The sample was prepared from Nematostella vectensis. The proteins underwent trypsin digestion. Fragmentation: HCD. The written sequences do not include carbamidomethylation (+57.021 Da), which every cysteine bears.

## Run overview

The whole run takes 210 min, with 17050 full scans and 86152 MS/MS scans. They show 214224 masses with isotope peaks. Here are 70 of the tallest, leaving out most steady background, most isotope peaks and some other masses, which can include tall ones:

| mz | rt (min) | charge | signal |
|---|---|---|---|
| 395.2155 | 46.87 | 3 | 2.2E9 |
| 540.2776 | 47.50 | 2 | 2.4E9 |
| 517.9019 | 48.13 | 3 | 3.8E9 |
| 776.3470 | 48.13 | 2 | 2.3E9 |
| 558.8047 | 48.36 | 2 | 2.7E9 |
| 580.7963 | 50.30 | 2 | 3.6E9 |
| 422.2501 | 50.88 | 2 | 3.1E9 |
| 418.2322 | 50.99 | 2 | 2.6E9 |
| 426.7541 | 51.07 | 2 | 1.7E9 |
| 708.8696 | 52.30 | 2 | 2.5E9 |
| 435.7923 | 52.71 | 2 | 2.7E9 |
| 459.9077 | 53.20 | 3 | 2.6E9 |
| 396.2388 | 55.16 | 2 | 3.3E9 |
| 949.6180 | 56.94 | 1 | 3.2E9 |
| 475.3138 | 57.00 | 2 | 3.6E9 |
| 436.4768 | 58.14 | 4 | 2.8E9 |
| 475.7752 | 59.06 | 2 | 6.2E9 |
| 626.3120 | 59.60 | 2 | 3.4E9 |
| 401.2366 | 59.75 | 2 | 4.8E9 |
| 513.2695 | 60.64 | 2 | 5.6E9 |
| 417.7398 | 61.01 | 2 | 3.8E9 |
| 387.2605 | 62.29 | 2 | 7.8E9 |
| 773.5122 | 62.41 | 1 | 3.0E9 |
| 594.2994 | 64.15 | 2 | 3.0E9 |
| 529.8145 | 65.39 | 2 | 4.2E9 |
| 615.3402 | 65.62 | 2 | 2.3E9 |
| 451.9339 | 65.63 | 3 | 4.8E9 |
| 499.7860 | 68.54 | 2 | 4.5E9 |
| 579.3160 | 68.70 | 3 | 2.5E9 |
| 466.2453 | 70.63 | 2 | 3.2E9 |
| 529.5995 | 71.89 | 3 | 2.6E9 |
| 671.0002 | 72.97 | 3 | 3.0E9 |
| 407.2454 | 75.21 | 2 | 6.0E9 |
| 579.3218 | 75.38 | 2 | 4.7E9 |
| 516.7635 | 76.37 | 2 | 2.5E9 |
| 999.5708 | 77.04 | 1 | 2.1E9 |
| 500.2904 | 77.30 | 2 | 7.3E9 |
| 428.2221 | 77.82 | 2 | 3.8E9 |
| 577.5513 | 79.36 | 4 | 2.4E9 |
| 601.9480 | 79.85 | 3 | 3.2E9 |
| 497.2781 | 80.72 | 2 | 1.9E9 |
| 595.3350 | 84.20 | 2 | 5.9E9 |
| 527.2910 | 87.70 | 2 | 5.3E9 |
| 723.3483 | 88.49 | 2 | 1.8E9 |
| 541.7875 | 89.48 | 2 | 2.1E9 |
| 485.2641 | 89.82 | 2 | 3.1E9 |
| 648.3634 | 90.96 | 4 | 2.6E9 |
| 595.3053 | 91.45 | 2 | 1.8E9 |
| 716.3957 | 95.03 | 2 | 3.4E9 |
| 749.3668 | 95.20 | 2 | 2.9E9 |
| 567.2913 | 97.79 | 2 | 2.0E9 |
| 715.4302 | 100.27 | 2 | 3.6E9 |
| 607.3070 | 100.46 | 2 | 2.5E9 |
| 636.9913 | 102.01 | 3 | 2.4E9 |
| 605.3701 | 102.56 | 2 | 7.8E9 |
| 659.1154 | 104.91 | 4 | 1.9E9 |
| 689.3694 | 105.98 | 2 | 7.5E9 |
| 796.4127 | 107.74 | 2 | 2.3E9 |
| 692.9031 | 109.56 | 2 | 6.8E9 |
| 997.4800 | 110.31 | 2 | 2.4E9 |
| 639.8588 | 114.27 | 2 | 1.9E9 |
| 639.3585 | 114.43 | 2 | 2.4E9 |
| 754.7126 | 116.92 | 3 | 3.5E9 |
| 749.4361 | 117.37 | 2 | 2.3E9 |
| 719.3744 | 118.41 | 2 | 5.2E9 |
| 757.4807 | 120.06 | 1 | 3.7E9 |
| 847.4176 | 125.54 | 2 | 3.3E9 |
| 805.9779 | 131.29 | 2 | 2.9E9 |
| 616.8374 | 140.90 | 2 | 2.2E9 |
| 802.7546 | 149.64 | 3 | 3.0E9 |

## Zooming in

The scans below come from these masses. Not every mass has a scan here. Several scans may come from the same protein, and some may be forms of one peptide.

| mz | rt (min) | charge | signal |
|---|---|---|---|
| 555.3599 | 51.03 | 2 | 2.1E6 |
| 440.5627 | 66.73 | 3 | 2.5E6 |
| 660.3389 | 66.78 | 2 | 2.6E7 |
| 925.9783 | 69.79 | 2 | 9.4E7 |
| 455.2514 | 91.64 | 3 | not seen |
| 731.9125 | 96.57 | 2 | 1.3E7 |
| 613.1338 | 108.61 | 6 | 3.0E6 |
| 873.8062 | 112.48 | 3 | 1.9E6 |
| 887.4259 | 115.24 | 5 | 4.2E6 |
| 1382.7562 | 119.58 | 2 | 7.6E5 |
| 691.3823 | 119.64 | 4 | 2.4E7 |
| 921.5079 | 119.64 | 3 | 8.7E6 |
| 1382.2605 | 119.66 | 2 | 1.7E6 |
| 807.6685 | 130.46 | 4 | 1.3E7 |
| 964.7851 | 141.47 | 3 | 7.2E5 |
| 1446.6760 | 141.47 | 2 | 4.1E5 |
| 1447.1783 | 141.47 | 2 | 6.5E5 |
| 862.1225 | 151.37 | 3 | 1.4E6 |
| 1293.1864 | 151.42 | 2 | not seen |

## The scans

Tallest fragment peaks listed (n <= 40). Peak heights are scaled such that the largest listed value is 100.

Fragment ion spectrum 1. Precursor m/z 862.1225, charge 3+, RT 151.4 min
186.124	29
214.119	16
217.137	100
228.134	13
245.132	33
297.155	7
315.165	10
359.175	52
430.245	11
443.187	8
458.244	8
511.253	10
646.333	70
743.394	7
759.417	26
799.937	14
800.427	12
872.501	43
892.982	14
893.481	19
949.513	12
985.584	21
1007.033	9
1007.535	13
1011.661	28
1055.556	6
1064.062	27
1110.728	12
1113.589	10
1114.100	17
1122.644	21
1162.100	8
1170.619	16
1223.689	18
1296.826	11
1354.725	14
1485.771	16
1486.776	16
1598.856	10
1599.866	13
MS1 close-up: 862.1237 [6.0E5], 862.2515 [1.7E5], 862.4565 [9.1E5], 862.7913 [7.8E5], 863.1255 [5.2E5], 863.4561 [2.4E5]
Match: MINVNDLSVIMMTHIILPGMVSR
Posterior probability: 99%
What each peak is:
186.124	29	int. NV-CO
214.119	16	int. NV
217.137	100	a2
228.134	13	int. IN
245.132	33	b2
297.155	7	none
315.165	10	none
359.175	52	b3
430.245	11	a4
443.187	8	int. NVND
458.244	8	b4
511.253	10	none
646.333	70	y6
743.394	7	y13^2
759.417	26	y7
799.937	14	y14^2
800.427	12	none
872.501	43	y8
892.982	14	y16^2
893.481	19	y16^2 M+1
949.513	12	y17^2
985.584	21	y9
1007.033	9	y18^2
1007.535	13	y18^2 M+1
1011.661	28	none
1055.556	6	y19-NH3^2
1064.062	27	y19^2
1110.728	12	none
1113.589	10	y20^2
1114.100	17	y20^2 M+1
1122.644	21	y10
1162.100	8	b21^2
1170.619	16	y21^2
1223.689	18	y11
1296.826	11	none
1354.725	14	y12
1485.771	16	y13
1486.776	16	y13 M+1
1598.856	10	y14
1599.866	13	y14 M+1

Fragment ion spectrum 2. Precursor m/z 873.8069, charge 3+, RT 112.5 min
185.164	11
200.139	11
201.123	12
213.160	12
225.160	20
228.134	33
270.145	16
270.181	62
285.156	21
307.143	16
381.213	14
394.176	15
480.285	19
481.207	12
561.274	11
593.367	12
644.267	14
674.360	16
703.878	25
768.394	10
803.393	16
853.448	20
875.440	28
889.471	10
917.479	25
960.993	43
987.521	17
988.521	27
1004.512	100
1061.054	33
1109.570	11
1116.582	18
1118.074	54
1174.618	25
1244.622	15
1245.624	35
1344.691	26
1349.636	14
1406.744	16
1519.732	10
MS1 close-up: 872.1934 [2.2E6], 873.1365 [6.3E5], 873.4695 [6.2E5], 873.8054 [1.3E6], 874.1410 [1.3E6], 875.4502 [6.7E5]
Match: GLVLNLSSGAGLEPRPLLSVYSSCK as its M+2 isotope
Posterior probability: 99%
What each peak is:
185.164	11	int. LV-CO
200.139	11	int. LN-CO
201.123	12	int. LS
213.160	12	int. LV
225.160	20	none
228.134	33	int. LN
270.145	16	none
270.181	62	b3
285.156	21	none
307.143	16	y2
381.213	14	none
394.176	15	y3
480.285	19	b5-NH3
481.207	12	y4
561.274	11	none
593.367	12	b6-NH3
644.267	14	y5
674.360	16	none
703.878	25	y12^2
768.394	10	y13^2
803.393	16	none
853.448	20	y15^2
875.440	28	none
889.471	10	none
917.479	25	y17^2
960.993	43	y18^2
987.521	17	none
988.521	27	none
1004.512	100	y19^2
1061.054	33	y20^2
1109.570	11	y21-NH3^2
1116.582	18	none
1118.074	54	y21^2
1174.618	25	y22^2
1244.622	15	none
1245.624	35	none
1344.691	26	none
1349.636	14	none
1406.744	16	y12
1519.732	10	none

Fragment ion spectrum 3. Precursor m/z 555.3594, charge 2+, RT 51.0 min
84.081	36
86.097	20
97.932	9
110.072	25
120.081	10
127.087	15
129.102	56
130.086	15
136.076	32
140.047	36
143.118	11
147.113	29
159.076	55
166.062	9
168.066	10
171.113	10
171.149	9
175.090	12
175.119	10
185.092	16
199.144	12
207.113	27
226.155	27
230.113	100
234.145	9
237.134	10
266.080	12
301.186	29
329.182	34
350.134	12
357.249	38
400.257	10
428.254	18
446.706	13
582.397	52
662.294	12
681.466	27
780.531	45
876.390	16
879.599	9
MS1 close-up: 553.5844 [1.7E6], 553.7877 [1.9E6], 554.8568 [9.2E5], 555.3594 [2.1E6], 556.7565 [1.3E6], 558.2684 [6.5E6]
Match: TGAVVVPKPIK as its M+1 isotope
Posterior probability: 99%
What each peak is:
84.081	36	immonium K-NH3
86.097	20	immonium L/I
97.932	9	none
110.072	25	none
120.081	10	none
127.087	15	none
129.102	56	y1-H2O
130.086	15	y1-NH3
136.076	32	none
140.047	36	none
143.118	11	int. AV-CO
147.113	29	y1
159.076	55	b2
166.062	9	none
168.066	10	none
171.113	10	int. AV
171.149	9	int. VV-CO
175.090	12	none
175.119	10	none
185.092	16	none
199.144	12	int. VV
207.113	27	none
226.155	27	int. PK
230.113	100	b3
234.145	9	none
237.134	10	none
266.080	12	none
301.186	29	a4
329.182	34	b4
350.134	12	none
357.249	38	y3
400.257	10	a5
428.254	18	b5
446.706	13	none
582.397	52	y5
662.294	12	none
681.466	27	y6
780.531	45	y7
876.390	16	none
879.599	9	y8

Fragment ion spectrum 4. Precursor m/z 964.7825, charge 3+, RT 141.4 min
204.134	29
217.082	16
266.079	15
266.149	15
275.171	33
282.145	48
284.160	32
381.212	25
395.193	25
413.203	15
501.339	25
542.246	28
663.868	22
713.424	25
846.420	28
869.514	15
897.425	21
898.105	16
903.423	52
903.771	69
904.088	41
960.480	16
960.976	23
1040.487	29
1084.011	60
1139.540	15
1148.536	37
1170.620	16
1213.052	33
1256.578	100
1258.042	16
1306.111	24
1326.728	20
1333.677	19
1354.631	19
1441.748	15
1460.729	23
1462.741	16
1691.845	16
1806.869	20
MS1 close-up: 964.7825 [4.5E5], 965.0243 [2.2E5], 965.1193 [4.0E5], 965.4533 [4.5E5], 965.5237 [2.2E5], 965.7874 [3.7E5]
Match: (ac)-AAPVSEESCLDSYDYFFRPDLLAGK
Posterior probability: 99%
What each peak is:
204.134	29	y2
217.082	16	int. SE
266.079	15	none
266.149	15	int. PVS-H2O
275.171	33	y3
282.145	48	b3
284.160	32	int. PVS
381.212	25	b4
395.193	25	none
413.203	15	int. PVSE
501.339	25	y5
542.246	28	int. PVSEE
663.868	22	y11^2
713.424	25	y7
846.420	28	y14^2
869.514	15	y8
897.425	21	none
898.105	16	none
903.423	52	y23^3
903.771	69	none
904.088	41	none
960.480	16	y16^2
960.976	23	y16^2 M+1
1040.487	29	y17^2
1084.011	60	y18^2
1139.540	15	y19-H2O^2
1148.536	37	y19^2
1170.620	16	none
1213.052	33	y20^2
1256.578	100	y21^2
1258.042	16	none
1306.111	24	y22^2
1326.728	20	y11
1333.677	19	none
1354.631	19	y23^2
1441.748	15	y12
1460.729	23	none
1462.741	16	none
1691.845	16	y14
1806.869	20	y15

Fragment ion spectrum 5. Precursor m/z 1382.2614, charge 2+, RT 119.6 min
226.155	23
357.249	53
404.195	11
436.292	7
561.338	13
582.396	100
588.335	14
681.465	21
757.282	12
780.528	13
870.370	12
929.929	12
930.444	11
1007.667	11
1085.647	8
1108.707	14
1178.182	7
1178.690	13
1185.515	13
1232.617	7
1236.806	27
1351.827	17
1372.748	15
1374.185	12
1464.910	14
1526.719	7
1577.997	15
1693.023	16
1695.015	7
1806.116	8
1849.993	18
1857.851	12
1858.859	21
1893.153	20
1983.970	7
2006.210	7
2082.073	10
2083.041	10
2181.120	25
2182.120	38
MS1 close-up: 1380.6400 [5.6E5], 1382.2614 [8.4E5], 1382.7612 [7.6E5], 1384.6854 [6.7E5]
Match: MFEGEYLSLDLLDKTGAVVVPKPIK as its M+1 isotope
Posterior probability: 99%
What each peak is:
226.155	23	int. PK
357.249	53	y3
404.195	11	none
436.292	7	int. PKPI
561.338	13	none
582.396	100	y5
588.335	14	none
681.465	21	y6
757.282	12	b6
780.528	13	y7
870.370	12	b7
929.929	12	none
930.444	11	none
1007.667	11	y10
1085.647	8	none
1108.707	14	y11
1178.182	7	y22^2
1178.690	13	y22^2 M+1
1185.515	13	b10
1232.617	7	none
1236.806	27	y12
1351.827	17	y13
1372.748	15	parent-H2O^2
1374.185	12	none
1464.910	14	y14
1526.719	7	b13
1577.997	15	y15
1693.023	16	y16
1695.015	7	none
1806.116	8	y17
1849.993	18	none
1857.851	12	none
1858.859	21	none
1893.153	20	y18
1983.970	7	none
2006.210	7	y19
2082.073	10	b19
2083.041	10	none
2181.120	25	b20
2182.120	38	b20 M+1

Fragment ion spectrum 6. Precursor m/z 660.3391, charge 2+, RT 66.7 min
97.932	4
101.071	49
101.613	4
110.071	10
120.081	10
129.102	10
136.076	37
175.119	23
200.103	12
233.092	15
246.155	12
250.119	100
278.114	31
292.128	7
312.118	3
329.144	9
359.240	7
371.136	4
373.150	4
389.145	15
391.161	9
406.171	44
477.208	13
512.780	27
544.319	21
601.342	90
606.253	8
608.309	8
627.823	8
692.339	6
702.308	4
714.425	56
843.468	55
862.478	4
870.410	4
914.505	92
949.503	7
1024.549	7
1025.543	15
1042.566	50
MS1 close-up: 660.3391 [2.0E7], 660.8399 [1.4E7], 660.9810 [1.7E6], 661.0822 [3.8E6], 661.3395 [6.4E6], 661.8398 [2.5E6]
Match: NYQAELGGQLAR
Posterior probability: 99%
What each peak is:
97.932	4	none
101.071	49	immonium Q
101.613	4	none
110.071	10	none
120.081	10	none
129.102	10	none
136.076	37	immonium Y
175.119	23	y1
200.103	12	int. QA
233.092	15	none
246.155	12	y2
250.119	100	a2
278.114	31	b2
292.128	7	int. YQ
312.118	3	none
329.144	9	int. QAE
359.240	7	y3
371.136	4	none
373.150	4	none
389.145	15	b3-NH3
391.161	9	none
406.171	44	b3
477.208	13	b4
512.780	27	y10-H2O^2
544.319	21	y5
601.342	90	y6
606.253	8	b5
608.309	8	none
627.823	8	none
692.339	6	none
702.308	4	b6-NH3
714.425	56	y7
843.468	55	y8
862.478	4	none
870.410	4	none
914.505	92	y9
949.503	7	none
1024.549	7	y10-H2O
1025.543	15	y10-NH3
1042.566	50	y10

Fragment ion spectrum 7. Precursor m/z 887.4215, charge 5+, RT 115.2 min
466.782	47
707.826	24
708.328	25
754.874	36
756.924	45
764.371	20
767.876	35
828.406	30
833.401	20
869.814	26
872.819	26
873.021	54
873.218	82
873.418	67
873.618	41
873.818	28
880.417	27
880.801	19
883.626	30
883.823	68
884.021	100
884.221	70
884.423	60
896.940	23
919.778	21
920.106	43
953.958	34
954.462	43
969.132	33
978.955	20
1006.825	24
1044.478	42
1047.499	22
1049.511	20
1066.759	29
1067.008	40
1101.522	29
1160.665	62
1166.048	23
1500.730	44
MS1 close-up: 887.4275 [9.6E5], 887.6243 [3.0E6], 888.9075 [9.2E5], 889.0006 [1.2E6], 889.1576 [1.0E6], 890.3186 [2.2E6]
Match: APGFDDRHNLYQLFHYLNHWN(deam)HFGSCYRPAALNIMR as its M+1 isotope
Posterior probability: 55%
Not ruled out: APGFDDRHNLYQLFHYLN(deam)HWNHFGSCYRPAALNIMR as its M+1 isotope (20%); APGFDDRHNLYQLFHYLNHWNHFGSCYRPAALNIMR as its M+2 isotope (15%)
Either deamidation, or the instrument picked a heavier isotope.
What each peak is for the leading candidate:
466.782	47	none
707.826	24	b12^2
708.328	25	b12^2 M+1
754.874	36	y13^2
756.924	45	none
764.371	20	b13^2
767.876	35	none
828.406	30	y14^2
833.401	20	none
869.814	26	none
872.819	26	none
873.021	54	y35^5
873.218	82	y35^5 M+1
873.418	67	y35^5 M+2
873.618	41	y35^5 M+3
873.818	28	none
880.417	27	none
880.801	19	none
883.626	30	parent-H2O^5
883.823	68	parent-NH3^5
884.021	100	parent-NH3^5 M+1
884.221	70	parent-NH3^5 M+2
884.423	60	parent-NH3^5 M+3
896.940	23	y15^2
919.778	21	none
920.106	43	y22^3
953.958	34	none
954.462	43	y16^2
969.132	33	y23^3
978.955	20	b16-H2O^2
1006.825	24	y24^3
1044.478	42	none
1047.499	22	y17^2
1049.511	20	y25^3
1066.759	29	none
1067.008	40	none
1101.522	29	b18^2
1160.665	62	none
1166.048	23	none
1500.730	44	y24-H2O^2

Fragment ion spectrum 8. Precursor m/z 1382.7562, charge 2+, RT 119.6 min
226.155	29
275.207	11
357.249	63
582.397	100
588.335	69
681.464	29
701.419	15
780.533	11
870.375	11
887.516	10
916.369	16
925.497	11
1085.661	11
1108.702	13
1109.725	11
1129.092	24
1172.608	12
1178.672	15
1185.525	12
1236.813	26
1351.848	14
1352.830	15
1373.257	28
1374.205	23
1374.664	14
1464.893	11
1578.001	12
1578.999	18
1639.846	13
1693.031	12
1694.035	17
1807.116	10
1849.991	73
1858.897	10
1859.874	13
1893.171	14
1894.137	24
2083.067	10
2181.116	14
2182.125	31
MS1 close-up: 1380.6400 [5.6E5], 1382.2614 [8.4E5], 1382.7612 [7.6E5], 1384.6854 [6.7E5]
Match: MFEGEYLSLDLLDKTGAVVVPKPIK as its M+2 isotope
Posterior probability: 90%
What each peak is:
226.155	29	int. PK
275.207	11	none
357.249	63	y3
582.397	100	y5
588.335	69	none
681.464	29	y6
701.419	15	none
780.533	11	y7
870.375	11	b7
887.516	10	none
916.369	16	none
925.497	11	none
1085.661	11	none
1108.702	13	y11
1109.725	11	none
1129.092	24	none
1172.608	12	none
1178.672	15	none
1185.525	12	b10
1236.813	26	y12
1351.848	14	y13
1352.830	15	none
1373.257	28	parent-NH3^2
1374.205	23	none
1374.664	14	none
1464.893	11	y14
1578.001	12	y15
1578.999	18	y15 M+1
1639.846	13	none
1693.031	12	y16
1694.035	17	y16 M+1
1807.116	10	none
1849.991	73	none
1858.897	10	none
1859.874	13	none
1893.171	14	y18
1894.137	24	none
2083.067	10	none
2181.116	14	b20
2182.125	31	b20 M+1

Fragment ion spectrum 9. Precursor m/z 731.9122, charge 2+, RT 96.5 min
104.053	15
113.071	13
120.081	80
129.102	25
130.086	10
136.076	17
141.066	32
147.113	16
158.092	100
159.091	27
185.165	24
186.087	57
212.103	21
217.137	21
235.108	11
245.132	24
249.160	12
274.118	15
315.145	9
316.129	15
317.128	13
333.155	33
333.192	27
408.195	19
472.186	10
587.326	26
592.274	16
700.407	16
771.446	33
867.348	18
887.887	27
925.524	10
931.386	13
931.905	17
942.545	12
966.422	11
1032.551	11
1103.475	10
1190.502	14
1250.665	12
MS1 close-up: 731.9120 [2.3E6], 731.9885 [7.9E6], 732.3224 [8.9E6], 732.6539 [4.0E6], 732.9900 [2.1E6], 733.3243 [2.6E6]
Match: VISDEALEAFLKK
Posterior probability: 60%
What each peak is:
104.053	15	none
113.071	13	none
120.081	80	immonium F
129.102	25	y1-H2O
130.086	10	y1-NH3
136.076	17	none
141.066	32	none
147.113	16	y1
158.092	100	none
159.091	27	none
185.165	24	a2
186.087	57	none
212.103	21	none
217.137	21	none
235.108	11	none
245.132	24	none
249.160	12	none
274.118	15	none
315.145	9	none
316.129	15	none
317.128	13	none
333.155	33	none
333.192	27	none
408.195	19	none
472.186	10	none
587.326	26	none
592.274	16	none
700.407	16	none
771.446	33	none
867.348	18	none
887.887	27	none
925.524	10	none
931.386	13	none
931.905	17	none
942.545	12	none
966.422	11	none
1032.551	11	none
1103.475	10	none
1190.502	14	none
1250.665	12	y11

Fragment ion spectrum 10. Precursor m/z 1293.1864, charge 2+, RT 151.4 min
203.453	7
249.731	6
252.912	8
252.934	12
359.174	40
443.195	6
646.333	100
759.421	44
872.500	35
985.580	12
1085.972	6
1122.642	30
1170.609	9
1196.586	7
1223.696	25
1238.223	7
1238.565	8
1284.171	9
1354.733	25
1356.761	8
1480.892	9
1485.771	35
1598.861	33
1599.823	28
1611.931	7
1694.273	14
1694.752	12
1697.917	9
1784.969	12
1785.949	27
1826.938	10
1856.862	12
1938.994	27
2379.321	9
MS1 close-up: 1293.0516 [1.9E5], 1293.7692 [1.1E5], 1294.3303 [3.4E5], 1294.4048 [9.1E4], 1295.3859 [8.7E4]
Match: MINVNDLSVIMMTHIILPGMVSR as its M+1 isotope
Posterior probability: 98%
What each peak is:
203.453	7	none
249.731	6	none
252.912	8	none
252.934	12	none
359.174	40	b3
443.195	6	none
646.333	100	y6
759.421	44	y7
872.500	35	y8
985.580	12	y9
1085.972	6	none
1122.642	30	y10
1170.609	9	y21^2
1196.586	7	none
1223.696	25	y11
1238.223	7	none
1238.565	8	none
1284.171	9	parent-NH3^2
1354.733	25	y12
1356.761	8	none
1480.892	9	none
1485.771	35	y13
1598.861	33	y14
1599.823	28	none
1611.931	7	none
1694.273	14	none
1694.752	12	none
1697.917	9	y15
1784.969	12	y16
1785.949	27	none
1826.938	10	none
1856.862	12	none
1938.994	27	b17
2379.321	9	none

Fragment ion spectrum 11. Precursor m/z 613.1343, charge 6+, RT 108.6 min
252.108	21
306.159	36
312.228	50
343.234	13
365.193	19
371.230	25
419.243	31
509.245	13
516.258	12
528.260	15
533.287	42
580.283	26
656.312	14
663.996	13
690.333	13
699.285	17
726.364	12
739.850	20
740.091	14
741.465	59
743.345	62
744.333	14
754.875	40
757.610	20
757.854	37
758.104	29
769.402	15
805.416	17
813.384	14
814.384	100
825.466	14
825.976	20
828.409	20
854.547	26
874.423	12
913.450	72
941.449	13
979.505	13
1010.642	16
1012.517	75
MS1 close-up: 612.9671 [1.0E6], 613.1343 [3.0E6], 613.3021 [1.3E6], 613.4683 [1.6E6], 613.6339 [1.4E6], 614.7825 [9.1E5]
Match: HNLYQLFHYLNHWNHFGSCYRPAALNIMR as its M+1 isotope
Posterior probability: 80%
What each peak is:
252.108	21	b2
306.159	36	y2
312.228	50	none
343.234	13	none
365.193	19	b3
371.230	25	none
419.243	31	y3
509.245	13	none
516.258	12	y4-NH3
528.260	15	b4
533.287	42	y4
580.283	26	none
656.312	14	b5
663.996	13	none
690.333	13	none
699.285	17	none
726.364	12	y12^2
739.850	20	none
740.091	14	none
741.465	59	none
743.345	62	none
744.333	14	none
754.875	40	y13^2
757.610	20	none
757.854	37	none
758.104	29	none
769.402	15	b6
805.416	17	none
813.384	14	none
814.384	100	none
825.466	14	none
825.976	20	none
828.409	20	y14^2
854.547	26	none
874.423	12	none
913.450	72	none
941.449	13	none
979.505	13	none
1010.642	16	none
1012.517	75	none

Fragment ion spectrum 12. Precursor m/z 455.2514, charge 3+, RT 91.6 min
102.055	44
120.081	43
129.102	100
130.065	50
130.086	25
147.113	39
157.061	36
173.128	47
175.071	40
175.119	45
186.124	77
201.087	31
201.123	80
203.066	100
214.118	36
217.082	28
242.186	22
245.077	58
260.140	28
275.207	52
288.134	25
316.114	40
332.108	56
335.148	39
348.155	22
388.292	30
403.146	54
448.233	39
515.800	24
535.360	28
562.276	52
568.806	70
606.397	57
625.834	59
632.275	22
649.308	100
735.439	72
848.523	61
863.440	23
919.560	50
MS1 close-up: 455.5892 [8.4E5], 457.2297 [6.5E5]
Match: ISDEALEAFLKK
Posterior probability: 99%
What each peak is:
102.055	44	immonium E
120.081	43	immonium F
129.102	100	y1-H2O
130.065	50	none
130.086	25	y1-NH3
147.113	39	y1
157.061	36	none
173.128	47	a2
175.071	40	none
175.119	45	none
186.124	77	none
201.087	31	none
201.123	80	b2
203.066	100	none
214.118	36	none
217.082	28	none
242.186	22	none
245.077	58	none
260.140	28	none
275.207	52	y2
288.134	25	none
316.114	40	int. DEA
332.108	56	int. SDE
335.148	39	none
348.155	22	int. EAF
388.292	30	y3
403.146	54	int. SDEA
448.233	39	none
515.800	24	y9-H2O^2
535.360	28	y4
562.276	52	none
568.806	70	none
606.397	57	y5
625.834	59	y11^2
632.275	22	none
649.308	100	none
735.439	72	y6
848.523	61	y7
863.440	23	none
919.560	50	y8

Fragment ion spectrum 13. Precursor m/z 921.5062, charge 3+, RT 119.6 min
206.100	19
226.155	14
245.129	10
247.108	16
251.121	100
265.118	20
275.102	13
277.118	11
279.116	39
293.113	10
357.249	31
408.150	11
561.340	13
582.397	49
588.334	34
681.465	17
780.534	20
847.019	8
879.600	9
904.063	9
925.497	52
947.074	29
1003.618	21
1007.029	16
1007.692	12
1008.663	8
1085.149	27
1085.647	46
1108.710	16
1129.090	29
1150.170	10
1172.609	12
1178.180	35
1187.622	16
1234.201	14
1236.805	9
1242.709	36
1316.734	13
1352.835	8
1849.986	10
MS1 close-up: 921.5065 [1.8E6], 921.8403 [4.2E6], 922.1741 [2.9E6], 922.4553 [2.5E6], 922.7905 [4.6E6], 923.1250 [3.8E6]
Match: MFEGEYLSLDLLDKTGAVVVPKPIK
Posterior probability: 99%
What each peak is:
206.100	19	none
226.155	14	int. PK
245.129	10	none
247.108	16	none
251.121	100	a2
265.118	20	int. EY-CO
275.102	13	int. EY-H2O
277.118	11	int. FE
279.116	39	b2
293.113	10	int. EY
357.249	31	y3
408.150	11	none
561.340	13	none
582.397	49	y5
588.334	34	none
681.465	17	y6
780.534	20	y7
847.019	8	y16^2
879.600	9	y8
904.063	9	none
925.497	52	none
947.074	29	y18^2
1003.618	21	y19^2
1007.029	16	none
1007.692	12	none
1008.663	8	none
1085.149	27	y20^2
1085.647	46	y20^2 M+1
1108.710	16	y11
1129.090	29	none
1150.170	10	none
1172.609	12	none
1178.180	35	y22^2
1187.622	16	none
1234.201	14	none
1236.805	9	y12
1242.709	36	y23^2
1316.734	13	none
1352.835	8	none
1849.986	10	none

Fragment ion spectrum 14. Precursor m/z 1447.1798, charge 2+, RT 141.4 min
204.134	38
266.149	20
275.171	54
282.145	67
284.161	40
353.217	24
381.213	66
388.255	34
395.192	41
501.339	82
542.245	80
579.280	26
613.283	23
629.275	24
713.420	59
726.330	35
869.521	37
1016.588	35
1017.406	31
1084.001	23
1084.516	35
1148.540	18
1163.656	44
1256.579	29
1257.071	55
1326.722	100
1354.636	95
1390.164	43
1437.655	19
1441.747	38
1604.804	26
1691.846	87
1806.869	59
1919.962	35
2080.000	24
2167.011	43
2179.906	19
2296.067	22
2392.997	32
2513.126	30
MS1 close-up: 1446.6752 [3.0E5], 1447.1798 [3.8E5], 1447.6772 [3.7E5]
Match: (carb)-AAPVSEESCLDSYDYFFRPDLLAGK
Posterior probability: 25%
What each peak is:
204.134	38	y2
266.149	20	int. PVS-H2O
275.171	54	y3
282.145	67	none
284.161	40	int. PVS
353.217	24	none
381.213	66	none
388.255	34	y4
395.192	41	none
501.339	82	y5
542.245	80	int. PVSEE
579.280	26	none
613.283	23	none
629.275	24	int. PVSEES
713.420	59	y7
726.330	35	none
869.521	37	y8
1016.588	35	y9
1017.406	31	none
1084.001	23	y18^2
1084.516	35	none
1148.540	18	y19^2
1163.656	44	y10
1256.579	29	y21^2
1257.071	55	y21^2 M+1
1326.722	100	y11
1354.636	95	y23^2
1390.164	43	y24^2
1437.655	19	none
1441.747	38	y12
1604.804	26	y13
1691.846	87	y14
1806.869	59	y15
1919.962	35	y16
2080.000	24	y17
2167.011	43	y18
2179.906	19	none
2296.067	22	y19
2392.997	32	b20
2513.126	30	none

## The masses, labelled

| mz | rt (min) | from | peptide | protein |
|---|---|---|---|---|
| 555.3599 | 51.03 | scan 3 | TGAVVVPKPIK as its M+1 isotope | protein-ribulosamine 3-kinase (A7S4K9) |
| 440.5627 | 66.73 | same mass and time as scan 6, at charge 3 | NYQAELGGQLAR | protein-ribulosamine 3-kinase (A7S4K9) |
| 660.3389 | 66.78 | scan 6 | NYQAELGGQLAR | protein-ribulosamine 3-kinase (A7S4K9) |
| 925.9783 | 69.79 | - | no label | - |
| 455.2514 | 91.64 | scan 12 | ISDEALEAFLKK | protein-ribulosamine 3-kinase (A7S4K9) |
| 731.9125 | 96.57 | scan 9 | VISDEALEAFLKK (uncertain) | protein-ribulosamine 3-kinase (A7S4K9), if the peptide is right |
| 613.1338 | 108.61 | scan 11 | HNLYQLFHYLNHWNHFGSCYRPAALNIMR as its M+1 isotope (uncertain) | protein-ribulosamine 3-kinase (A7S4K9), if the peptide is right |
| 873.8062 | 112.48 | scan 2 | GLVLNLSSGAGLEPRPLLSVYSSCK as its M+2 isotope | Uncharacterized protein (A7S4A6) |
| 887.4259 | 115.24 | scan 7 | APGFDDRHNLYQLFHYLNHWN(deam)HFGSCYRPAALNIMR as its M+1 isotope (uncertain) | protein-ribulosamine 3-kinase (A7S4K9) |
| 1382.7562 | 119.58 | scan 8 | MFEGEYLSLDLLDKTGAVVVPKPIK as its M+2 isotope | protein-ribulosamine 3-kinase (A7S4K9) |
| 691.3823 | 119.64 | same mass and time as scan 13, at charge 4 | MFEGEYLSLDLLDKTGAVVVPKPIK | protein-ribulosamine 3-kinase (A7S4K9) |
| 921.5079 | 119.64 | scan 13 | MFEGEYLSLDLLDKTGAVVVPKPIK | protein-ribulosamine 3-kinase (A7S4K9) |
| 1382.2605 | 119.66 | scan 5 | MFEGEYLSLDLLDKTGAVVVPKPIK as its M+1 isotope | protein-ribulosamine 3-kinase (A7S4K9) |
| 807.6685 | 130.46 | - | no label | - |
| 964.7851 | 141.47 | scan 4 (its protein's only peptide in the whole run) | (ac)-AAPVSEESCLDSYDYFFRPDLLAGK | Peroxisomal 2,4-dienoyl-CoA reductase [(3E)-enoyl-CoA-producing] (A7SXR1) (rests on one peptide) |
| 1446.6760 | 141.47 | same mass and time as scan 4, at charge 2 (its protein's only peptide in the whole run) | (ac)-AAPVSEESCLDSYDYFFRPDLLAGK | Peroxisomal 2,4-dienoyl-CoA reductase [(3E)-enoyl-CoA-producing] (A7SXR1) (rests on one peptide) |
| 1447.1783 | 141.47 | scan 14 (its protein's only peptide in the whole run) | (carb)-AAPVSEESCLDSYDYFFRPDLLAGK (only a guess) | Peroxisomal 2,4-dienoyl-CoA reductase [(3E)-enoyl-CoA-producing] (A7SXR1), if the peptide is right (rests on one peptide) |
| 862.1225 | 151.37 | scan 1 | MINVNDLSVIMMTHIILPGMVSR | Uncharacterized protein (A7S4A6) |
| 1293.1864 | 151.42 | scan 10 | MINVNDLSVIMMTHIILPGMVSR as its M+1 isotope | Uncharacterized protein (A7S4A6) |

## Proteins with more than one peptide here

- Scans 1, 2 and 10: 2 peptides of Uncharacterized protein (NEMVEDRAFT_v1g104066, A7S4A6). These scans cover residues 107-129 and 132-156 of its 233 residues.
- Scans 3, 5, 6, 7, 8, 12 and 13: 5 peptides of protein-ribulosamine 3-kinase (NEMVEDRAFT_v1g166358, A7S4K9). These scans cover residues 5-16, 60-84, 108-119 and 266-301 of its 306 residues. Scans 9 and 11 may belong here too.